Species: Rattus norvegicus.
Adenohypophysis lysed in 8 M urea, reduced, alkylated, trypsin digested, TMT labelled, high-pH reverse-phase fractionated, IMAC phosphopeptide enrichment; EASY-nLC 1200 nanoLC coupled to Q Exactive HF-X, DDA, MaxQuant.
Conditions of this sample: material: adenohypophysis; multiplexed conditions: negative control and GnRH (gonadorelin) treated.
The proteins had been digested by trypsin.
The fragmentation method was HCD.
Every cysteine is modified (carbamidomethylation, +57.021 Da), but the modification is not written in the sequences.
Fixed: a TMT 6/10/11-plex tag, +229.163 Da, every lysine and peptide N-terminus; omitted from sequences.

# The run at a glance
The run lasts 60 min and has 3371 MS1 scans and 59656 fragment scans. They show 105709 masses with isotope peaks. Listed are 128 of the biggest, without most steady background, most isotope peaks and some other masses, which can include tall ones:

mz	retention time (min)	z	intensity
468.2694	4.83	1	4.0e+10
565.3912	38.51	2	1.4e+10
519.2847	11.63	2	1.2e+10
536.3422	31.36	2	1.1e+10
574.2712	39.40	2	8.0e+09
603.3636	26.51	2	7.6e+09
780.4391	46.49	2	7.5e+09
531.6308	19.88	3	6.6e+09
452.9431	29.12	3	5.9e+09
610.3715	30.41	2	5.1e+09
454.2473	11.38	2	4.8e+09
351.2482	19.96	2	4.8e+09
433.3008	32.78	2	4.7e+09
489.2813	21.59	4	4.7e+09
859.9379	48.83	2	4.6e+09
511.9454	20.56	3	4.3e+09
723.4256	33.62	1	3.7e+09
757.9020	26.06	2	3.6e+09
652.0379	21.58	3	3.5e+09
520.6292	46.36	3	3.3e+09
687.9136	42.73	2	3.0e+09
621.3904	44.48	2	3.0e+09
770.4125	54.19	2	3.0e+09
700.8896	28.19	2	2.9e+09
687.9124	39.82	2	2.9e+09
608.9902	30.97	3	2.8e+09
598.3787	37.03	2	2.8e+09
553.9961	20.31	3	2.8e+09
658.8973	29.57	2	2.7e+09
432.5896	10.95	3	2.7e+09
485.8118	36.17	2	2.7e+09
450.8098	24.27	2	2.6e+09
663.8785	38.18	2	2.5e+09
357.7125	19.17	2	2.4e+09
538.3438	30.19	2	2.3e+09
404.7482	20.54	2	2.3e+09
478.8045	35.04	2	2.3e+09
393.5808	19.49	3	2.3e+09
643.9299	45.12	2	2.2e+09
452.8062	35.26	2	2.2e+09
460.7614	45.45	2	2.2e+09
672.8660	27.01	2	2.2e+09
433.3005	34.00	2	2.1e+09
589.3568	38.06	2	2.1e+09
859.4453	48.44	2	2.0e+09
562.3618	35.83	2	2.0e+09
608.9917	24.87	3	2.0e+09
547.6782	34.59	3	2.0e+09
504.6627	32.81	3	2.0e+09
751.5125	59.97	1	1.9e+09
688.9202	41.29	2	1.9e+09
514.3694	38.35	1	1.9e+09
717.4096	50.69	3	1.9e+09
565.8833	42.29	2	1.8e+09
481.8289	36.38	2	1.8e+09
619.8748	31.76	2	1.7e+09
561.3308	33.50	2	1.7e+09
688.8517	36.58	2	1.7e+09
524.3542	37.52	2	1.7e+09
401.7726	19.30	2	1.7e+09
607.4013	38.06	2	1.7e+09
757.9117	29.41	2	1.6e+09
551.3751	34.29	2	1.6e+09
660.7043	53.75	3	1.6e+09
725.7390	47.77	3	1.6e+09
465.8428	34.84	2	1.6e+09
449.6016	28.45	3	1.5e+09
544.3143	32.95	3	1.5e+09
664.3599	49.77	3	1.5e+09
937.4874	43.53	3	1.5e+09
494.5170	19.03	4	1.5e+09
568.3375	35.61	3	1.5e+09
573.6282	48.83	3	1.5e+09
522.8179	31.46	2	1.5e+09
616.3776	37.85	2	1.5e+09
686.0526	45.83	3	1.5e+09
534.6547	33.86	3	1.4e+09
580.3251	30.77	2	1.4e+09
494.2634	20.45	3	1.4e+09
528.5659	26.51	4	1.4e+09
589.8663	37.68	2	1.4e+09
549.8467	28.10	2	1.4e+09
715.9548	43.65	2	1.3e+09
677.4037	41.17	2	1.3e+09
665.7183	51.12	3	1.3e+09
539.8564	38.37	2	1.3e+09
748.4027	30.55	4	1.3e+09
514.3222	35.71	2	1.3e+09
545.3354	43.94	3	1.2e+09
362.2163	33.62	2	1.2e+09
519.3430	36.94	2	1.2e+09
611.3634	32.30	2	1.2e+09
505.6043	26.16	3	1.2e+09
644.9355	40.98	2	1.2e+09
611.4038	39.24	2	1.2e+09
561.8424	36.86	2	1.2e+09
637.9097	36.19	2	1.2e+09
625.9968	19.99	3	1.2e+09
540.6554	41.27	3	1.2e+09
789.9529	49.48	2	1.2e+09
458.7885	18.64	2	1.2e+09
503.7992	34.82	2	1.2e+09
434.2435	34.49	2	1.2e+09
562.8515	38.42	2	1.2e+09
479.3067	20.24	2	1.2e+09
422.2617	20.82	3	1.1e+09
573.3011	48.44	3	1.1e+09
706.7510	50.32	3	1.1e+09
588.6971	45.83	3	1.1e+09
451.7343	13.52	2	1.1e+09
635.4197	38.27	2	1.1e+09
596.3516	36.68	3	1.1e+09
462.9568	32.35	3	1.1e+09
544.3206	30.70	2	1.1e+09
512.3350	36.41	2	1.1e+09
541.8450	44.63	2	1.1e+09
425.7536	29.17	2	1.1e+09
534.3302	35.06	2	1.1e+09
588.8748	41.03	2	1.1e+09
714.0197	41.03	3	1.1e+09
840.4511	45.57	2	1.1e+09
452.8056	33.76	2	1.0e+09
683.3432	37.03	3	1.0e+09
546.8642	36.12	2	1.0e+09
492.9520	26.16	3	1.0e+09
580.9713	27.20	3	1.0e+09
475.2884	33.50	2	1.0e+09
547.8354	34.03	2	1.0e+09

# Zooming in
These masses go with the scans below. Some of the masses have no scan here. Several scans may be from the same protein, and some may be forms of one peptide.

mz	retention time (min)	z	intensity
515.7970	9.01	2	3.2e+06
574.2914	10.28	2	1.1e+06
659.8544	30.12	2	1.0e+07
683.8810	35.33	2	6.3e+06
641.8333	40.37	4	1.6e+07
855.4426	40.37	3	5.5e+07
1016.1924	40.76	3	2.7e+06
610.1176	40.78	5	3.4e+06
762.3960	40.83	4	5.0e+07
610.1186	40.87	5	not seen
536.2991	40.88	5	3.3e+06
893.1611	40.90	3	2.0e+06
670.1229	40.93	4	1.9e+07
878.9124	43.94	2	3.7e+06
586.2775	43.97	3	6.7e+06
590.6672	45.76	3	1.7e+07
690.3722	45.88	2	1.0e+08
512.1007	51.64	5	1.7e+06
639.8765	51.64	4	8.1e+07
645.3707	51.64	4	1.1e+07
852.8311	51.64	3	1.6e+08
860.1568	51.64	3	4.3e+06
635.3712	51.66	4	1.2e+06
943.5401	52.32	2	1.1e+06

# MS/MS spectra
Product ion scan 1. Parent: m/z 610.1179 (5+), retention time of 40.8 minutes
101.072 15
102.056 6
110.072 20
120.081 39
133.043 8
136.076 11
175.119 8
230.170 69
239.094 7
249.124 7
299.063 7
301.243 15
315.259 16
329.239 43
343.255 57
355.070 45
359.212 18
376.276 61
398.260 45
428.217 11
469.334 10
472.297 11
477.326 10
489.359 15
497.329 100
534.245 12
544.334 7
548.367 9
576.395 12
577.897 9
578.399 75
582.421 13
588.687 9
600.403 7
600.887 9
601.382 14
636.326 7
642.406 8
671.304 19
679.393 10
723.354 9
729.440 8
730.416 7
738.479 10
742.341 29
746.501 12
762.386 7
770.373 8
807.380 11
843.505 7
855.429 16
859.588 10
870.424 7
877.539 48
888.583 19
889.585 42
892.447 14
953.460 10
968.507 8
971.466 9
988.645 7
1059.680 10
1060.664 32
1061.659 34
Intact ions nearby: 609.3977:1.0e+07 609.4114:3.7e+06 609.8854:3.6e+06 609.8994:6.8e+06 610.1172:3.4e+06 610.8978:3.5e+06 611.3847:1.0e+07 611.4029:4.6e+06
Assignments: 101.072 is Imm-Q; 102.056 is Imm-E; 110.072 is Imm-H; 133.043 is Imm-C(cam); 136.076 is Imm-Y; 175.119 is y(1); 230.170 is cleaved tag; 398.260 is b(2); 428.217 is y(7)^2+; 469.334 is a(3); 497.329 is b(3); 534.245 is y(4); 671.304 is y(5); 742.341 is y(6); 770.373 is y(19)^3+; 855.429 is y(7); 892.447 is y(15)^2+; 968.507 is y(8)
Proposed peptides: {"PAVLQVECHPYLAQNELIAHCQAR": "fairly confident"}
Protein: Aldo-keto reductase family 1 member A1 (Akr1a1, P51635)

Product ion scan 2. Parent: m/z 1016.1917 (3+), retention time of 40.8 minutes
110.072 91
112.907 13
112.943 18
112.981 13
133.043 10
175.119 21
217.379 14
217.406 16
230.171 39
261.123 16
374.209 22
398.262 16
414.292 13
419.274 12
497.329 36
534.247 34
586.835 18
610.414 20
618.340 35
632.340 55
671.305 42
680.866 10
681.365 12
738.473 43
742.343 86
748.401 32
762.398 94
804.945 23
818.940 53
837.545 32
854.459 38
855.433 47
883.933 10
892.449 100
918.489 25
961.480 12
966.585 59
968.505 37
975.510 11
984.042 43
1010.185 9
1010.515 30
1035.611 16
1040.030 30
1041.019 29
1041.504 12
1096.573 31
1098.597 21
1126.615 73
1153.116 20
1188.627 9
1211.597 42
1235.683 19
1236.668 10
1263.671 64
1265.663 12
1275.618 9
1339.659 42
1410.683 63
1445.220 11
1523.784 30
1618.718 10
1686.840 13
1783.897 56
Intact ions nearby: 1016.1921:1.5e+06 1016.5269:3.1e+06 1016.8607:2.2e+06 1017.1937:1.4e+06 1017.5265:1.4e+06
Same neutral mass as scan 1, at another charge and at about the same time. The peaks in common include scan 1's b(3), y(1), y(4), y(5), y(6), y(7), y(8) and y(15)^2+.
Assignments: 110.072 is Imm-H; 133.043 is Imm-C(cam); 175.119 is y(1); 230.171 is cleaved tag; 261.123 is internal-PY; 374.209 is internal-PYL; 398.262 is b(2); 497.329 is b(3); 534.247 is y(4); 610.414 is b(4); 632.340 is b(9)^2+; 671.305 is y(5); 680.866 is b(10)^2+; 681.365 is b(10)^2+ M+1; 738.473 is b(5); 742.343 is y(6); 762.398 is b(11)^2+; 818.940 is b(12)^2+; 837.545 is b(6); 854.459 is b(13)^2+; 855.433 is y(7); 883.933 is y(15)-NH3^2+; 892.449 is y(15)^2+; 918.489 is b(14)^2+; 966.585 is b(7); 968.505 is y(8); 975.510 is b(15)^2+; 1010.185 is parent-H2O^3+; 1010.515 is parent-NH3^3+; 1040.030 is b(16)^2+; 1096.573 is b(17)^2+; 1126.615 is b(8); 1153.116 is b(18)^2+; 1188.627 is b(19)^2+; 1211.597 is y(10); 1235.683 is a(9); 1263.671 is b(9); 1275.618 is y(21)^2+; 1339.659 is y(11); 1410.683 is y(12); 1523.784 is b(11); 1686.840 is y(14); 1783.897 is y(15)
Proposed peptides: {"PAVLQVECHPYLAQNELIAHCQAR": "confident"}
Protein: Aldo-keto reductase family 1 member A1 (Akr1a1, P51635)

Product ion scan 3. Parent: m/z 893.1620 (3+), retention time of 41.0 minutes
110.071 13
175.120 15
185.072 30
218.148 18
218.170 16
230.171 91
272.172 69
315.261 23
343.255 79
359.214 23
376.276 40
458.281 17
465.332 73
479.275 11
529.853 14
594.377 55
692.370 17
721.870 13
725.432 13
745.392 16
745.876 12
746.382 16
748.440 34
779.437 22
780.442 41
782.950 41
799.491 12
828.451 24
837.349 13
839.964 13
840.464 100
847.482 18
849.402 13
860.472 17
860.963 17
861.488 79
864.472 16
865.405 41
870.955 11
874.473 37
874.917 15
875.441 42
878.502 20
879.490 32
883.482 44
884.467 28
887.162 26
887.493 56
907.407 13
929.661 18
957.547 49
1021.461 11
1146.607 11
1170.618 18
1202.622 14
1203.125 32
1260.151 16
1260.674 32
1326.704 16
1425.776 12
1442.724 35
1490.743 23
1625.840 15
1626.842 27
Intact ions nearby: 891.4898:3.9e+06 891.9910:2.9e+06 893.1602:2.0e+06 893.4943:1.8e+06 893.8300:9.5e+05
Assignments: 230.171 is cleaved tag; 376.276 is y(1); 465.332 is y(4)^2+; 529.853 is y(5)^2+; 594.377 is y(6)^2+; 745.876 is b(10)^2+; 746.382 is b(10)^2+ M+1; 874.917 is b(12)^2+; 887.162 is parent-H2O^3+; 887.493 is parent-NH3^3+; 929.661 is y(4); 1146.607 is y(15)^2+; 1490.743 is b(10)
Proposed peptides: {"RGFCFITYTDEEPVKK": "fairly confident"}
Protein: Heterogeneous nuclear ribonucleoprotein D-like (Hnrnpdl, A0A0G2KAZ7)

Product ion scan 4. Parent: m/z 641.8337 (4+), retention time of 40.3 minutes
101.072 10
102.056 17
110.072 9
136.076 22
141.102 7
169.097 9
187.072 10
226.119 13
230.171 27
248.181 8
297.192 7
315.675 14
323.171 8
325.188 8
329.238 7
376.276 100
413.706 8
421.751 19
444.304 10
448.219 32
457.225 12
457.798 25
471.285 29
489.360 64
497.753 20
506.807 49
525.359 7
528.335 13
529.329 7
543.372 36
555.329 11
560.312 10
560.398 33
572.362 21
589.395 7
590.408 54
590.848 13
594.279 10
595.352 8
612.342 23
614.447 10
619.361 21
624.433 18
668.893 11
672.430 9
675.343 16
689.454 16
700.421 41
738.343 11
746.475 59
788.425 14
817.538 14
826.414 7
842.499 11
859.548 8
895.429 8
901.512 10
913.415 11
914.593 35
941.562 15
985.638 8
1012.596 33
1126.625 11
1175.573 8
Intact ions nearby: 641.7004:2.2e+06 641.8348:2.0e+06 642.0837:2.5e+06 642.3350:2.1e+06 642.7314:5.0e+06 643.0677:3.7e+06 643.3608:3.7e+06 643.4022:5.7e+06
Assignments: 102.056 is Imm-E; 110.072 is Imm-H; 136.076 is Imm-Y; 230.171 is cleaved tag; 376.276 is y(1); 413.706 is b(5)^2+; 448.219 is b(6)-H2O^2+; 457.225 is b(6)^2+; 489.360 is y(2); 497.753 is b(7)-H2O^2+; 543.372 is y(3)-NH3; 560.398 is y(3); 738.343 is b(11)^2+; 826.414 is b(5); 859.548 is y(6); 895.429 is b(6)-H2O; 1175.573 is b(8)
Proposed peptides: {"HIDCASVYGNETEIGEALK": "confident"}
Protein: Aldo-keto reductase family 1 member A1 (Akr1a1, P51635)
Likely interfering peptide: REDLVVAPAGVTLK (3+, m/z 642.73): 590.408 is y(3); 817.538 is y(6); 842.499 is b(5); 914.593 is y(7); 941.562 is b(6); 1012.596 is b(7)

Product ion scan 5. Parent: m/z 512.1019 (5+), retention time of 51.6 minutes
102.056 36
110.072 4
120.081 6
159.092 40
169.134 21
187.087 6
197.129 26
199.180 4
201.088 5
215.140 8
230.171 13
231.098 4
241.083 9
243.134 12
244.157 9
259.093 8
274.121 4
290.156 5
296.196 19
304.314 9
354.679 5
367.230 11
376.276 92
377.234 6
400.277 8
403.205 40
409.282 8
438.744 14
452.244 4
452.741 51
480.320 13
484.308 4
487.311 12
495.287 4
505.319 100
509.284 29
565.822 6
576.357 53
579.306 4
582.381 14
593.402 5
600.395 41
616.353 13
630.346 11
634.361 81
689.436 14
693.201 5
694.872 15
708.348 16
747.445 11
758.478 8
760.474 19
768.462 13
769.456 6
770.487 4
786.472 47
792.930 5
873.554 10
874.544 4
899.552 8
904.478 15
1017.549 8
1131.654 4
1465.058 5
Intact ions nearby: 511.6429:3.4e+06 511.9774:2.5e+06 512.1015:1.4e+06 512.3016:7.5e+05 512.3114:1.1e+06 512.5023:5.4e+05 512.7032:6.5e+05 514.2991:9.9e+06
Assignments: 102.056 is Imm-E; 110.072 is Imm-H; 169.134 is internal-PV-CO; 197.129 is internal-PV; 201.088 is internal-AE; 215.140 is internal-LE-CO; 230.171 is cleaved tag; 231.098 is internal-EE-CO; 241.083 is internal-EE-H2O; 243.134 is internal-LE; 244.157 is y(2)-H2O^2+; 259.093 is internal-EE; 290.156 is b(3)^2+; 296.196 is internal-PVV; 354.679 is b(4)^2+; 367.230 is b(1); 376.276 is y(1); 403.205 is b(5)^2+; 409.282 is internal-PVVL; 452.741 is b(6)^2+; 480.320 is internal-PVVLA; 487.311 is y(2)-H2O; 505.319 is y(2); 509.284 is b(7)^2+; 565.822 is b(8)^2+; 576.357 is y(3); 579.306 is b(3); 593.402 is internal-PVVLAL; 630.346 is b(9)^2+; 689.436 is y(4); 694.872 is b(10)^2+; 708.348 is b(4); 760.474 is y(5); 792.930 is b(12)^2+; 873.554 is y(6); 904.478 is b(6); 1017.549 is b(7)
Proposed peptides: {"HPDEPVLLEEPVVLALAEK": "confident"}
Protein: Aldo-keto reductase family 1 member A1 (Akr1a1, P51635)
Likely interfering peptide: GLLSWIEEK (3+, m/z 511.64): 400.277 is b(2); 600.395 is b(4); 634.361 is y(3); 747.445 is y(4); 786.472 is b(5); 899.552 is b(6)

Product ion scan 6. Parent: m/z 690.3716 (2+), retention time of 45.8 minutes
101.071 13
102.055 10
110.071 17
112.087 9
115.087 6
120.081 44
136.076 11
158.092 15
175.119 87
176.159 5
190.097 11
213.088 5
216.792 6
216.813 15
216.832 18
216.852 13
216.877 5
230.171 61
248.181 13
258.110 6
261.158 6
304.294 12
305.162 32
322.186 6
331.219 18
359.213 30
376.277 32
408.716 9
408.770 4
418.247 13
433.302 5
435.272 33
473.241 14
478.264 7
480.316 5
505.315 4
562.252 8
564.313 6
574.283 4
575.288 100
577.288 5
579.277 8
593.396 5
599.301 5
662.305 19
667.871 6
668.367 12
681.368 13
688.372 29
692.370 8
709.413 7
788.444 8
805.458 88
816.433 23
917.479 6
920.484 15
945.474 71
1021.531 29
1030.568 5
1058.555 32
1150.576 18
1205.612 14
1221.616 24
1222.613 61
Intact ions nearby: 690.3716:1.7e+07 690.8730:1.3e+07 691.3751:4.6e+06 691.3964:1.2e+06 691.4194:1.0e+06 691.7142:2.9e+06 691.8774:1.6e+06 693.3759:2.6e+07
Assignments: 101.071 is Imm-Q; 102.055 is Imm-E; 112.087 is Imm-R-NH3; 120.081 is Imm-F; 158.092 is y(1)-NH3; 175.119 is y(1); 230.171 is cleaved tag; 258.110 is internal-QE; 261.158 is internal-LF; 305.162 is y(2)-NH3; 322.186 is y(2); 331.219 is a(1); 359.213 is b(1); 418.247 is y(3)-NH3; 435.272 is y(3); 564.313 is y(4); 575.288 is b(3); 681.368 is parent-H2O^2+; 688.372 is b(4); 692.370 is y(5); 805.458 is y(6); 816.433 is b(5); 917.479 is a(6); 920.484 is y(7); 945.474 is b(6); 1021.531 is y(8); 1030.568 is a(7); 1058.555 is b(7)
Proposed peptides: {"ETDLQELFR": "confident"}
Protein: Eukaryotic translation initiation factor 3 subunit G (Eif3g, Q5RK09)

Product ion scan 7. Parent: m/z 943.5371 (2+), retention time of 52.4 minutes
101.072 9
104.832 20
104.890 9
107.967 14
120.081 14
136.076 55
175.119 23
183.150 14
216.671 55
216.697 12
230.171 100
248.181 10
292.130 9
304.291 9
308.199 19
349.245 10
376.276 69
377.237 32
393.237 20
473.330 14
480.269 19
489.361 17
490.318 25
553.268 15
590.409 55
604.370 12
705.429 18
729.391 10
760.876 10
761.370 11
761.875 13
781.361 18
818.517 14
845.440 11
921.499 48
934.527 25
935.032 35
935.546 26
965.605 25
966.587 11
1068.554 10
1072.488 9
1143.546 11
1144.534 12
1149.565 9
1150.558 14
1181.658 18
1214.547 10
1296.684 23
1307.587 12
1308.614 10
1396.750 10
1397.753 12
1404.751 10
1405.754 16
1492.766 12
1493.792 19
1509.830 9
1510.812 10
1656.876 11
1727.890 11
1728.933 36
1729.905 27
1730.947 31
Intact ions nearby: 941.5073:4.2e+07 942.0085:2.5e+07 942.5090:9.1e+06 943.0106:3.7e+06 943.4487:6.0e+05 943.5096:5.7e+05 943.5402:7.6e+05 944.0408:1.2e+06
Assignments: 120.081 is Imm-F; 230.171 is cleaved tag; 349.245 is a(1); 376.276 is y(1); 377.237 is b(1); 489.361 is y(2); 490.318 is b(2); 590.409 is y(3); 604.370 is b(3); 705.429 is y(4); 818.517 is y(5); 921.499 is b(6); 934.527 is parent-H2O^2+; 935.032 is parent-NH3^2+; 965.605 is y(6); 1068.554 is b(7); 1181.658 is b(8); 1296.684 is b(9); 1396.750 is y(10); 1397.753 is y(10) M+1; 1492.766 is b(11)-H2O; 1493.792 is b(11)-NH3; 1509.830 is y(11); 1510.812 is b(11)
Proposed peptides: {"FLNTTDFLDTIK": "confident"}
Protein: Isocitrate dehydrogenase [NADP], mitochondrial (Idh2, P56574)

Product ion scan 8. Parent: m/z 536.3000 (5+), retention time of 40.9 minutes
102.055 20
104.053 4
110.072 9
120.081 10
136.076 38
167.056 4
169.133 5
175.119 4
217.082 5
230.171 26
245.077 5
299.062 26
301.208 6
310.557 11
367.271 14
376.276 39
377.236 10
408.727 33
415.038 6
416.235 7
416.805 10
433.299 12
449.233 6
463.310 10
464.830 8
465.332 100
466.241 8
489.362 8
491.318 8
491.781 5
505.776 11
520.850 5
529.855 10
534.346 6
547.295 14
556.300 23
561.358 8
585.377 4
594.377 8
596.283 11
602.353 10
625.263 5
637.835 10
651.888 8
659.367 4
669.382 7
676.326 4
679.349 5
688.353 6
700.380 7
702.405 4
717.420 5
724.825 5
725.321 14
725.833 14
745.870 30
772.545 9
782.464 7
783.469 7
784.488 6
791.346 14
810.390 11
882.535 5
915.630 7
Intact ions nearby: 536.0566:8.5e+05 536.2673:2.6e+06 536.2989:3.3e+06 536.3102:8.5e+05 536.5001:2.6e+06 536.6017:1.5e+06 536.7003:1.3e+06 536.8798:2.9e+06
Same neutral mass as scan 3, at another charge and at about the same time. Shared peaks include that scan's b(10)^2+, y(1), y(4)^2+, y(5)^2+ and y(6)^2+.
Assignments: 102.055 is Imm-E; 120.081 is Imm-F; 136.076 is Imm-Y; 217.082 is internal-TD; 230.171 is cleaved tag; 245.077 is internal-DE; 310.557 is y(4)^3+; 367.271 is y(2)^2+; 376.276 is y(1); 416.805 is y(3)^2+; 449.233 is b(5)^2+; 465.332 is y(4)^2+; 505.776 is b(6)^2+; 520.850 is y(5)-H2O^2+; 529.855 is y(5)^2+; 547.295 is b(7)-H2O^2+; 556.300 is b(7)^2+; 594.377 is y(6)^2+; 637.835 is b(8)^2+; 651.888 is y(7)^2+; 679.349 is b(9)-H2O^2+; 688.353 is b(9)^2+; 702.405 is y(8)^2+; 745.870 is b(10)^2+; 810.390 is b(11)^2+
Proposed peptides: {"RGFCFITYTDEEPVKK": "confident"}
Protein: Heterogeneous nuclear ribonucleoprotein D-like (Hnrnpdl, A0A0G2KAZ7)

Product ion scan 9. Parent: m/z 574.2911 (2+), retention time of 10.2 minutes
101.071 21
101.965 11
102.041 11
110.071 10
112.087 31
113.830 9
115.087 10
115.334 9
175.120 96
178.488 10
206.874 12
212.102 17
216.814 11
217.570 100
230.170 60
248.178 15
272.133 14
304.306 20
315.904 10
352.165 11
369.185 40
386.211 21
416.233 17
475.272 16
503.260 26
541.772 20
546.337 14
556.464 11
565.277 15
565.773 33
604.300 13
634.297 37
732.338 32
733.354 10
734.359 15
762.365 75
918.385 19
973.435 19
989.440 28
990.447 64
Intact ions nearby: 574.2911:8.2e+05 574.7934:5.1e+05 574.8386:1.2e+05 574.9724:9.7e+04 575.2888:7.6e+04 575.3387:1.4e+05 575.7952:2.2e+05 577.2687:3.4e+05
Assignments: 101.071 is Imm-Q; 112.087 is Imm-R-NH3; 175.120 is y(1); 212.102 is internal-PN; 230.170 is cleaved tag; 272.133 is y(2)-NH3; 369.185 is y(3)-NH3; 386.211 is y(3); 416.233 is b(2); 475.272 is a(3); 503.260 is b(3); 565.277 is parent-H2O^2+; 565.773 is parent-NH3^2+; 634.297 is b(4); 732.338 is y(6); 734.359 is a(5); 762.365 is b(5); 973.435 is b(7)
Proposed peptides: {"GESMQPNR": "fairly confident"}
Protein: Eukaryotic translation initiation factor 3 subunit G (Eif3g, Q5RK09)

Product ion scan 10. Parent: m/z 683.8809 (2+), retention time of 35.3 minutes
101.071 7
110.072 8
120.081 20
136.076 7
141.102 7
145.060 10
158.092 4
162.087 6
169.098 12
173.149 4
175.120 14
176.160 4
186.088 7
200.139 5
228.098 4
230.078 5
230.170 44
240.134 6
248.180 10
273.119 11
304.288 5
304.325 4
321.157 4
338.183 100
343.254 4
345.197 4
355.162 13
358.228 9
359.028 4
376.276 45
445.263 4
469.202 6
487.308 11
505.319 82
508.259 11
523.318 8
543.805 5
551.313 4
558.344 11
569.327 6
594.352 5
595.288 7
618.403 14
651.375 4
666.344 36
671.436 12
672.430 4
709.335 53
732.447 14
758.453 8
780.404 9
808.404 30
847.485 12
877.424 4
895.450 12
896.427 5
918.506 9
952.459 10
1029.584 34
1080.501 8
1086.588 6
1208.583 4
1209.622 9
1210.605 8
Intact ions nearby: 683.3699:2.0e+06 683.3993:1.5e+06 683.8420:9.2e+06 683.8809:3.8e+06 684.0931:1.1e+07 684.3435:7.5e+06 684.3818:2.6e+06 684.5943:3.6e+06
Assignments: 101.071 is Imm-Q; 136.076 is Imm-Y; 158.092 is y(1)-NH3; 175.120 is y(1); 230.170 is cleaved tag; 321.157 is y(2)-NH3; 338.183 is y(2); 358.228 is b(1); 445.263 is b(2); 558.344 is b(3); 671.436 is b(4); 758.453 is b(5); 1029.584 is b(8)
Proposed peptides: {"QSLISVGDYR": "confident"}
Protein: SWI/SNF related, matrix associated, actin dependent regulator of chromatin, subfamily a, member 1 (Smarca1, A0A8I5YCJ3)
Likely interfering peptide: YDSNVSGQSSFGTSPAADNIEK (4+, m/z 683.84): 376.276 is y(1); 505.319 is y(2); 508.259 is b(2); 618.403 is y(3); 709.335 is b(4); 732.447 is y(4); 808.404 is b(5); 918.506 is y(6); 952.459 is b(7)

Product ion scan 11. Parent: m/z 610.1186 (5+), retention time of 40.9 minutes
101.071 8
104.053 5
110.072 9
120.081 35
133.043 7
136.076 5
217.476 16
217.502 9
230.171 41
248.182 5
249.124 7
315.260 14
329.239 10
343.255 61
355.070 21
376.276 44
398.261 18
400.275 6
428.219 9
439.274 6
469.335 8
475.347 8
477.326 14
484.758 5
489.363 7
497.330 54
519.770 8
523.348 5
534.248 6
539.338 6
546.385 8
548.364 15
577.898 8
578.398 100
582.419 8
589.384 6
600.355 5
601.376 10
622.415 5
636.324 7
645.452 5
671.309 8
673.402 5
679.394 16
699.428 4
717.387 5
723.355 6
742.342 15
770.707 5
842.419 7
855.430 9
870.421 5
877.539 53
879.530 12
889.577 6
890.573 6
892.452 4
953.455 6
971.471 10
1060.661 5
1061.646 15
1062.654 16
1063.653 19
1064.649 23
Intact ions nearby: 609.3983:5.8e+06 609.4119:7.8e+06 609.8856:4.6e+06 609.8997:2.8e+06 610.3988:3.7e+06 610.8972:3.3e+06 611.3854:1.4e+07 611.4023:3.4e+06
The same neutral mass as scan 2, in a different charge state and at about the same time. Recurring here: scan 2's b(2), b(3), y(4), y(5), y(6), y(7) and y(15)^2+.
Assignments: 101.071 is Imm-Q; 110.072 is Imm-H; 133.043 is Imm-C(cam); 136.076 is Imm-Y; 230.171 is cleaved tag; 398.261 is b(2); 428.219 is y(7)^2+; 469.335 is a(3); 484.758 is y(8)^2+; 497.330 is b(3); 534.248 is y(4); 671.309 is y(5); 742.342 is y(6); 855.430 is y(7); 892.452 is y(15)^2+
Proposed peptides: {"PAVLQVECHPYLAQNELIAHCQAR": "fairly confident"}
Protein: Aldo-keto reductase family 1 member A1 (Akr1a1, P51635)

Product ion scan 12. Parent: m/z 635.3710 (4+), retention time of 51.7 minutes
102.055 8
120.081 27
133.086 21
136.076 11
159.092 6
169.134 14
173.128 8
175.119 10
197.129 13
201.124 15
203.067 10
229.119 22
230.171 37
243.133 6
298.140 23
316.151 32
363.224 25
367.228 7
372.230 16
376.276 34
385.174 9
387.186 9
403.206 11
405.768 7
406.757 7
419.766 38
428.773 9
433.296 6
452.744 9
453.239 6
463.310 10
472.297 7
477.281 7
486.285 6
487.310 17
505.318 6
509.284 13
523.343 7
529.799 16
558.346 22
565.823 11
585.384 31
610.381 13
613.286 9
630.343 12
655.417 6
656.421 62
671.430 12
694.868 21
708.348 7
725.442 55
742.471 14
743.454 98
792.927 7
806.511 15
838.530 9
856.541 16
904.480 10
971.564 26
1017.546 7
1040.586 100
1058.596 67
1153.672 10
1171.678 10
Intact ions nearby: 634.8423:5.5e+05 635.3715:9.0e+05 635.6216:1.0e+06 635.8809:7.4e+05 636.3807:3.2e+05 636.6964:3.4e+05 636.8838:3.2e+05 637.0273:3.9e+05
Compared with scan 5, this peptide measures about 18.02 Da lighter. Shared peaks include scan 5's b(6)^2+, b(7), b(7)^2+, b(8)^2+, b(9)^2+, b(10)^2+, b(12)^2+ and y(1). Shifted by that mass: that scan's y(2) to 487.310, y(3) to 558.346, y(4) to 671.430, y(5) to 742.471.
Assignments: 102.055 is Imm-E; 230.171 is cleaved tag; 363.224 is y(5)-NH3^2+; 367.228 is b(1); 376.276 is y(1); 403.206 is b(5)^2+; 419.766 is y(6)-NH3^2+; 452.744 is b(6)^2+; 487.310 is y(2); 509.284 is b(7)^2+; 558.346 is y(3); 565.823 is b(8)^2+; 630.343 is b(9)^2+; 671.430 is y(4); 694.868 is b(10)^2+; 708.348 is b(4); 725.442 is y(5)-NH3; 742.471 is y(5); 792.927 is b(12)^2+; 838.530 is y(6)-NH3; 904.480 is b(6); 971.564 is y(16)-H2O^2+; 1017.546 is b(7)
Proposed peptides: {"HPDEPVLLEEPVVLALAE(-18.01)K": "fairly confident"}
Protein: Aldo-keto reductase family 1 member A1 (Akr1a1, P51635)

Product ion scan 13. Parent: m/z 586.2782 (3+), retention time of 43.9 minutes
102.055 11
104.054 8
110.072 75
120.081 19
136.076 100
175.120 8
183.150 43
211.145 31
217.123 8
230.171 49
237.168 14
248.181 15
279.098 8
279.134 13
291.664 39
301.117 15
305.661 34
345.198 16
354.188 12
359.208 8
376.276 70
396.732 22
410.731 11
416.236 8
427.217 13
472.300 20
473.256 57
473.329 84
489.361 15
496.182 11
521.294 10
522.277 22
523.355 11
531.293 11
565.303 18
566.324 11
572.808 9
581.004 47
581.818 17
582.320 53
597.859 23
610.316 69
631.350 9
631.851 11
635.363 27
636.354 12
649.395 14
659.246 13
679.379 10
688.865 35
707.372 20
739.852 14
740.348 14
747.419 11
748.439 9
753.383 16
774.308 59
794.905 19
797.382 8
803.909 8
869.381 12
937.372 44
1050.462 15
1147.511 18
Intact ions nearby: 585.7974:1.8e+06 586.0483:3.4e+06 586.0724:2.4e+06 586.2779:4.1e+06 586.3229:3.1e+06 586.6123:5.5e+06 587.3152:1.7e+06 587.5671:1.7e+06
Assignments: 110.072 is Imm-H; 120.081 is Imm-F; 136.076 is Imm-Y; 230.171 is cleaved tag; 279.134 is y(2); 305.661 is b(4)^2+; 345.198 is b(1); 354.188 is b(5)^2+; 410.731 is b(6)^2+; 416.236 is b(2); 473.256 is b(3); 496.182 is internal-PFND(+21.98); 582.320 is a(4); 610.316 is b(4); 659.246 is y(5)-H2O; 707.372 is b(5); 739.852 is b(11)^2+; 740.348 is b(11)^2+ M+1; 774.308 is y(6); 937.372 is y(7); 1050.462 is y(8); 1147.511 is y(9)
Proposed peptides: {"DAGHPLYPFNDPY with a sodium ion in place of a proton (+21.982 Da); the site is not settled": "fairly confident"}
Protein: Aldo-keto reductase family 1 member A1 (Akr1a1, P51635)

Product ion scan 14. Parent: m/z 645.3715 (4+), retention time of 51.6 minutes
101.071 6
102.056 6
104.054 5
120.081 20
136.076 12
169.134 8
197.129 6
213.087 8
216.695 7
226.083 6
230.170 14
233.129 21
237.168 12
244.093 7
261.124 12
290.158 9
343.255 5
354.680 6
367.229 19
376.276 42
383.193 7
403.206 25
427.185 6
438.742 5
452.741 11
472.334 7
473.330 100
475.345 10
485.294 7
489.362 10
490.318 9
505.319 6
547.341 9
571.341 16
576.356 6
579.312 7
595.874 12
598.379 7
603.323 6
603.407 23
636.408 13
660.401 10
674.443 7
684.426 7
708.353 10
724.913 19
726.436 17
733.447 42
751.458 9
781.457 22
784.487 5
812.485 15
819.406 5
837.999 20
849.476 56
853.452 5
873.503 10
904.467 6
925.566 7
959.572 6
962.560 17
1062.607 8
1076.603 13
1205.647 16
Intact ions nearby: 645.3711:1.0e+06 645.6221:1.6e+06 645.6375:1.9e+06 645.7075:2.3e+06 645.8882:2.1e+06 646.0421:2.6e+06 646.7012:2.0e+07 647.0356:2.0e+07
Assignments: none
Proposed peptides: unknown

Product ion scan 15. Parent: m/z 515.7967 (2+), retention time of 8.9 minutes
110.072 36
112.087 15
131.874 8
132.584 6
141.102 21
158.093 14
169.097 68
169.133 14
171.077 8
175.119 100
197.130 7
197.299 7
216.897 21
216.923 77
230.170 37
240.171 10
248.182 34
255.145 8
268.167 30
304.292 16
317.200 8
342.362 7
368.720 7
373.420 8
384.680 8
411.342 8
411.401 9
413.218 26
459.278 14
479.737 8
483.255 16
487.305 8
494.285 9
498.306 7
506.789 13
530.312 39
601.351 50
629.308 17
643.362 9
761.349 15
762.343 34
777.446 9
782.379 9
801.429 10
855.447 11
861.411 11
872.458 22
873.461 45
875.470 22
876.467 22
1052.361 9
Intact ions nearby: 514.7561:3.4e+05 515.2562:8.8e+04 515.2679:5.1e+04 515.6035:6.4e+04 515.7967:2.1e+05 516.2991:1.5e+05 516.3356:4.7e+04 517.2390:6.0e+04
Assignments: 112.087 is Imm-R-NH3; 158.093 is y(1)-NH3; 175.119 is y(1); 230.170 is cleaved tag; 317.200 is b(1); 413.218 is y(4)-NH3; 459.278 is b(3); 506.789 is parent-H2O^2+; 530.312 is b(4); 601.351 is b(5); 643.362 is y(7)
Proposed peptides: {"SAAAAPGTR": "confident"}
Protein: Heterogeneous nuclear ribonucleoprotein D-like (Hnrnpdl, A0A0G2KAZ7)

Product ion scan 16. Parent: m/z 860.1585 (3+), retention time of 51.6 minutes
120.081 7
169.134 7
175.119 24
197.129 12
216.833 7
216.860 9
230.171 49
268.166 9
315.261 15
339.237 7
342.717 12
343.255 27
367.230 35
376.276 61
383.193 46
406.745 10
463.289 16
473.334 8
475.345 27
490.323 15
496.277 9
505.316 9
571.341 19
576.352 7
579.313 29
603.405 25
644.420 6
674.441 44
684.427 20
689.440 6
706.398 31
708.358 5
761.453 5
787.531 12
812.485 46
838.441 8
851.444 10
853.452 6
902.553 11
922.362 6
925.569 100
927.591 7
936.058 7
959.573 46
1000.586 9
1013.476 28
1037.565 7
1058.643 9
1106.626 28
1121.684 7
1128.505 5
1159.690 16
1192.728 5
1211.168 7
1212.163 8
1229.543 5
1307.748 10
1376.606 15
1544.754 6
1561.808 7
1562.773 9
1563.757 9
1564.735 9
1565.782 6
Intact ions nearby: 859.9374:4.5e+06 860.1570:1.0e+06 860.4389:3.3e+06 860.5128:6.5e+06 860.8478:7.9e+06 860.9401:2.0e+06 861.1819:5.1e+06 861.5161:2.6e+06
Assignments: 230.171 is cleaved tag; 339.237 is a(1); 367.230 is b(1); 376.276 is y(1); 505.316 is y(2); 576.352 is y(3); 579.313 is b(3); 689.440 is y(4); 708.358 is b(4); 853.452 is b(13)^2+; 936.058 is y(15)^2+; 1000.586 is y(16)^2+; 1037.565 is b(17)^2+; 1106.626 is y(18)^2+
Proposed peptides: {"HPDEPVLLEEPVVLALAEK with a sodium ion in place of a proton (+21.982 Da); the site is not settled": "tentative"}
Protein: Aldo-keto reductase family 1 member A1 (Akr1a1, P51635), if the peptide is right

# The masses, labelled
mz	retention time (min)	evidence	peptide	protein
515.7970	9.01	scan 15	SAAAAPGTR	Hnrnpdl
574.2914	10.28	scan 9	GESMQPNR	Eif3g
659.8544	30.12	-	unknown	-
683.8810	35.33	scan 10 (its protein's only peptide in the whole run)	QSLISVGDYR	Smarca1 (rests on one peptide)
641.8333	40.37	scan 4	HIDCASVYGNETEIGEALK	Akr1a1
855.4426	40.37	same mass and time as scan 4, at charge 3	HIDCASVYGNETEIGEALK	Akr1a1
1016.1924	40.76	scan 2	PAVLQVECHPYLAQNELIAHCQAR	Akr1a1
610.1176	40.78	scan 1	PAVLQVECHPYLAQNELIAHCQAR	Akr1a1
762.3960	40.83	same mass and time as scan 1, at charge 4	PAVLQVECHPYLAQNELIAHCQAR	Akr1a1
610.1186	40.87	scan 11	PAVLQVECHPYLAQNELIAHCQAR	Akr1a1
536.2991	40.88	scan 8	RGFCFITYTDEEPVKK	Hnrnpdl
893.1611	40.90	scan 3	RGFCFITYTDEEPVKK	Hnrnpdl
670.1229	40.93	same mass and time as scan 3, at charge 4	RGFCFITYTDEEPVKK	Hnrnpdl
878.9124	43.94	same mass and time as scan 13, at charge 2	DAGHPLYPFNDPY, carrying a sodium ion in place of a proton (+21.982 Da) at an undetermined site	Akr1a1
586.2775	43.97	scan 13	DAGHPLYPFNDPY plus a sodium ion in place of a proton (+21.982 Da), site not determined	Akr1a1
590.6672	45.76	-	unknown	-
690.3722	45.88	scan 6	ETDLQELFR	Eif3g
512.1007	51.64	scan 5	HPDEPVLLEEPVVLALAEK	Akr1a1
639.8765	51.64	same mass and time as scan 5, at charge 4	HPDEPVLLEEPVVLALAEK	Akr1a1
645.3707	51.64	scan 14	unknown	-
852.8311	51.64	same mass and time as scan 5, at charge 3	HPDEPVLLEEPVVLALAEK	Akr1a1
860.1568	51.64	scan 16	HPDEPVLLEEPVVLALAEK with a sodium ion in place of a proton (+21.982 Da) (unlocalised) (only a guess)	Akr1a1, if the peptide is right
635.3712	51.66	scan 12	HPDEPVLLEEPVVLALAE(-18.01)K	Akr1a1
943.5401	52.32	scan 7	FLNTTDFLDTIK	Idh2

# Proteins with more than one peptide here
- Scans 1, 2, 4, 5, 11, 12 and 13: 4 peptides of Aldo-keto reductase family 1 member A1 (Akr1a1, P51635). These scans cover residues 43-61, 180-203, 222-240 and 313-325 of its 325 residues. Scan 16 may belong here too.
- Scans 3, 8 and 15: 2 peptides of Heterogeneous nuclear ribonucleoprotein D-like (Hnrnpdl, A0A0G2KAZ7). These scans cover residues 98-106 and 274-289 of its 419 residues.
- Scans 6 and 9: 2 peptides of Eukaryotic translation initiation factor 3 subunit G (Eif3g, Q5RK09). These scans cover residues 226-233 and 252-260 of its 320 residues.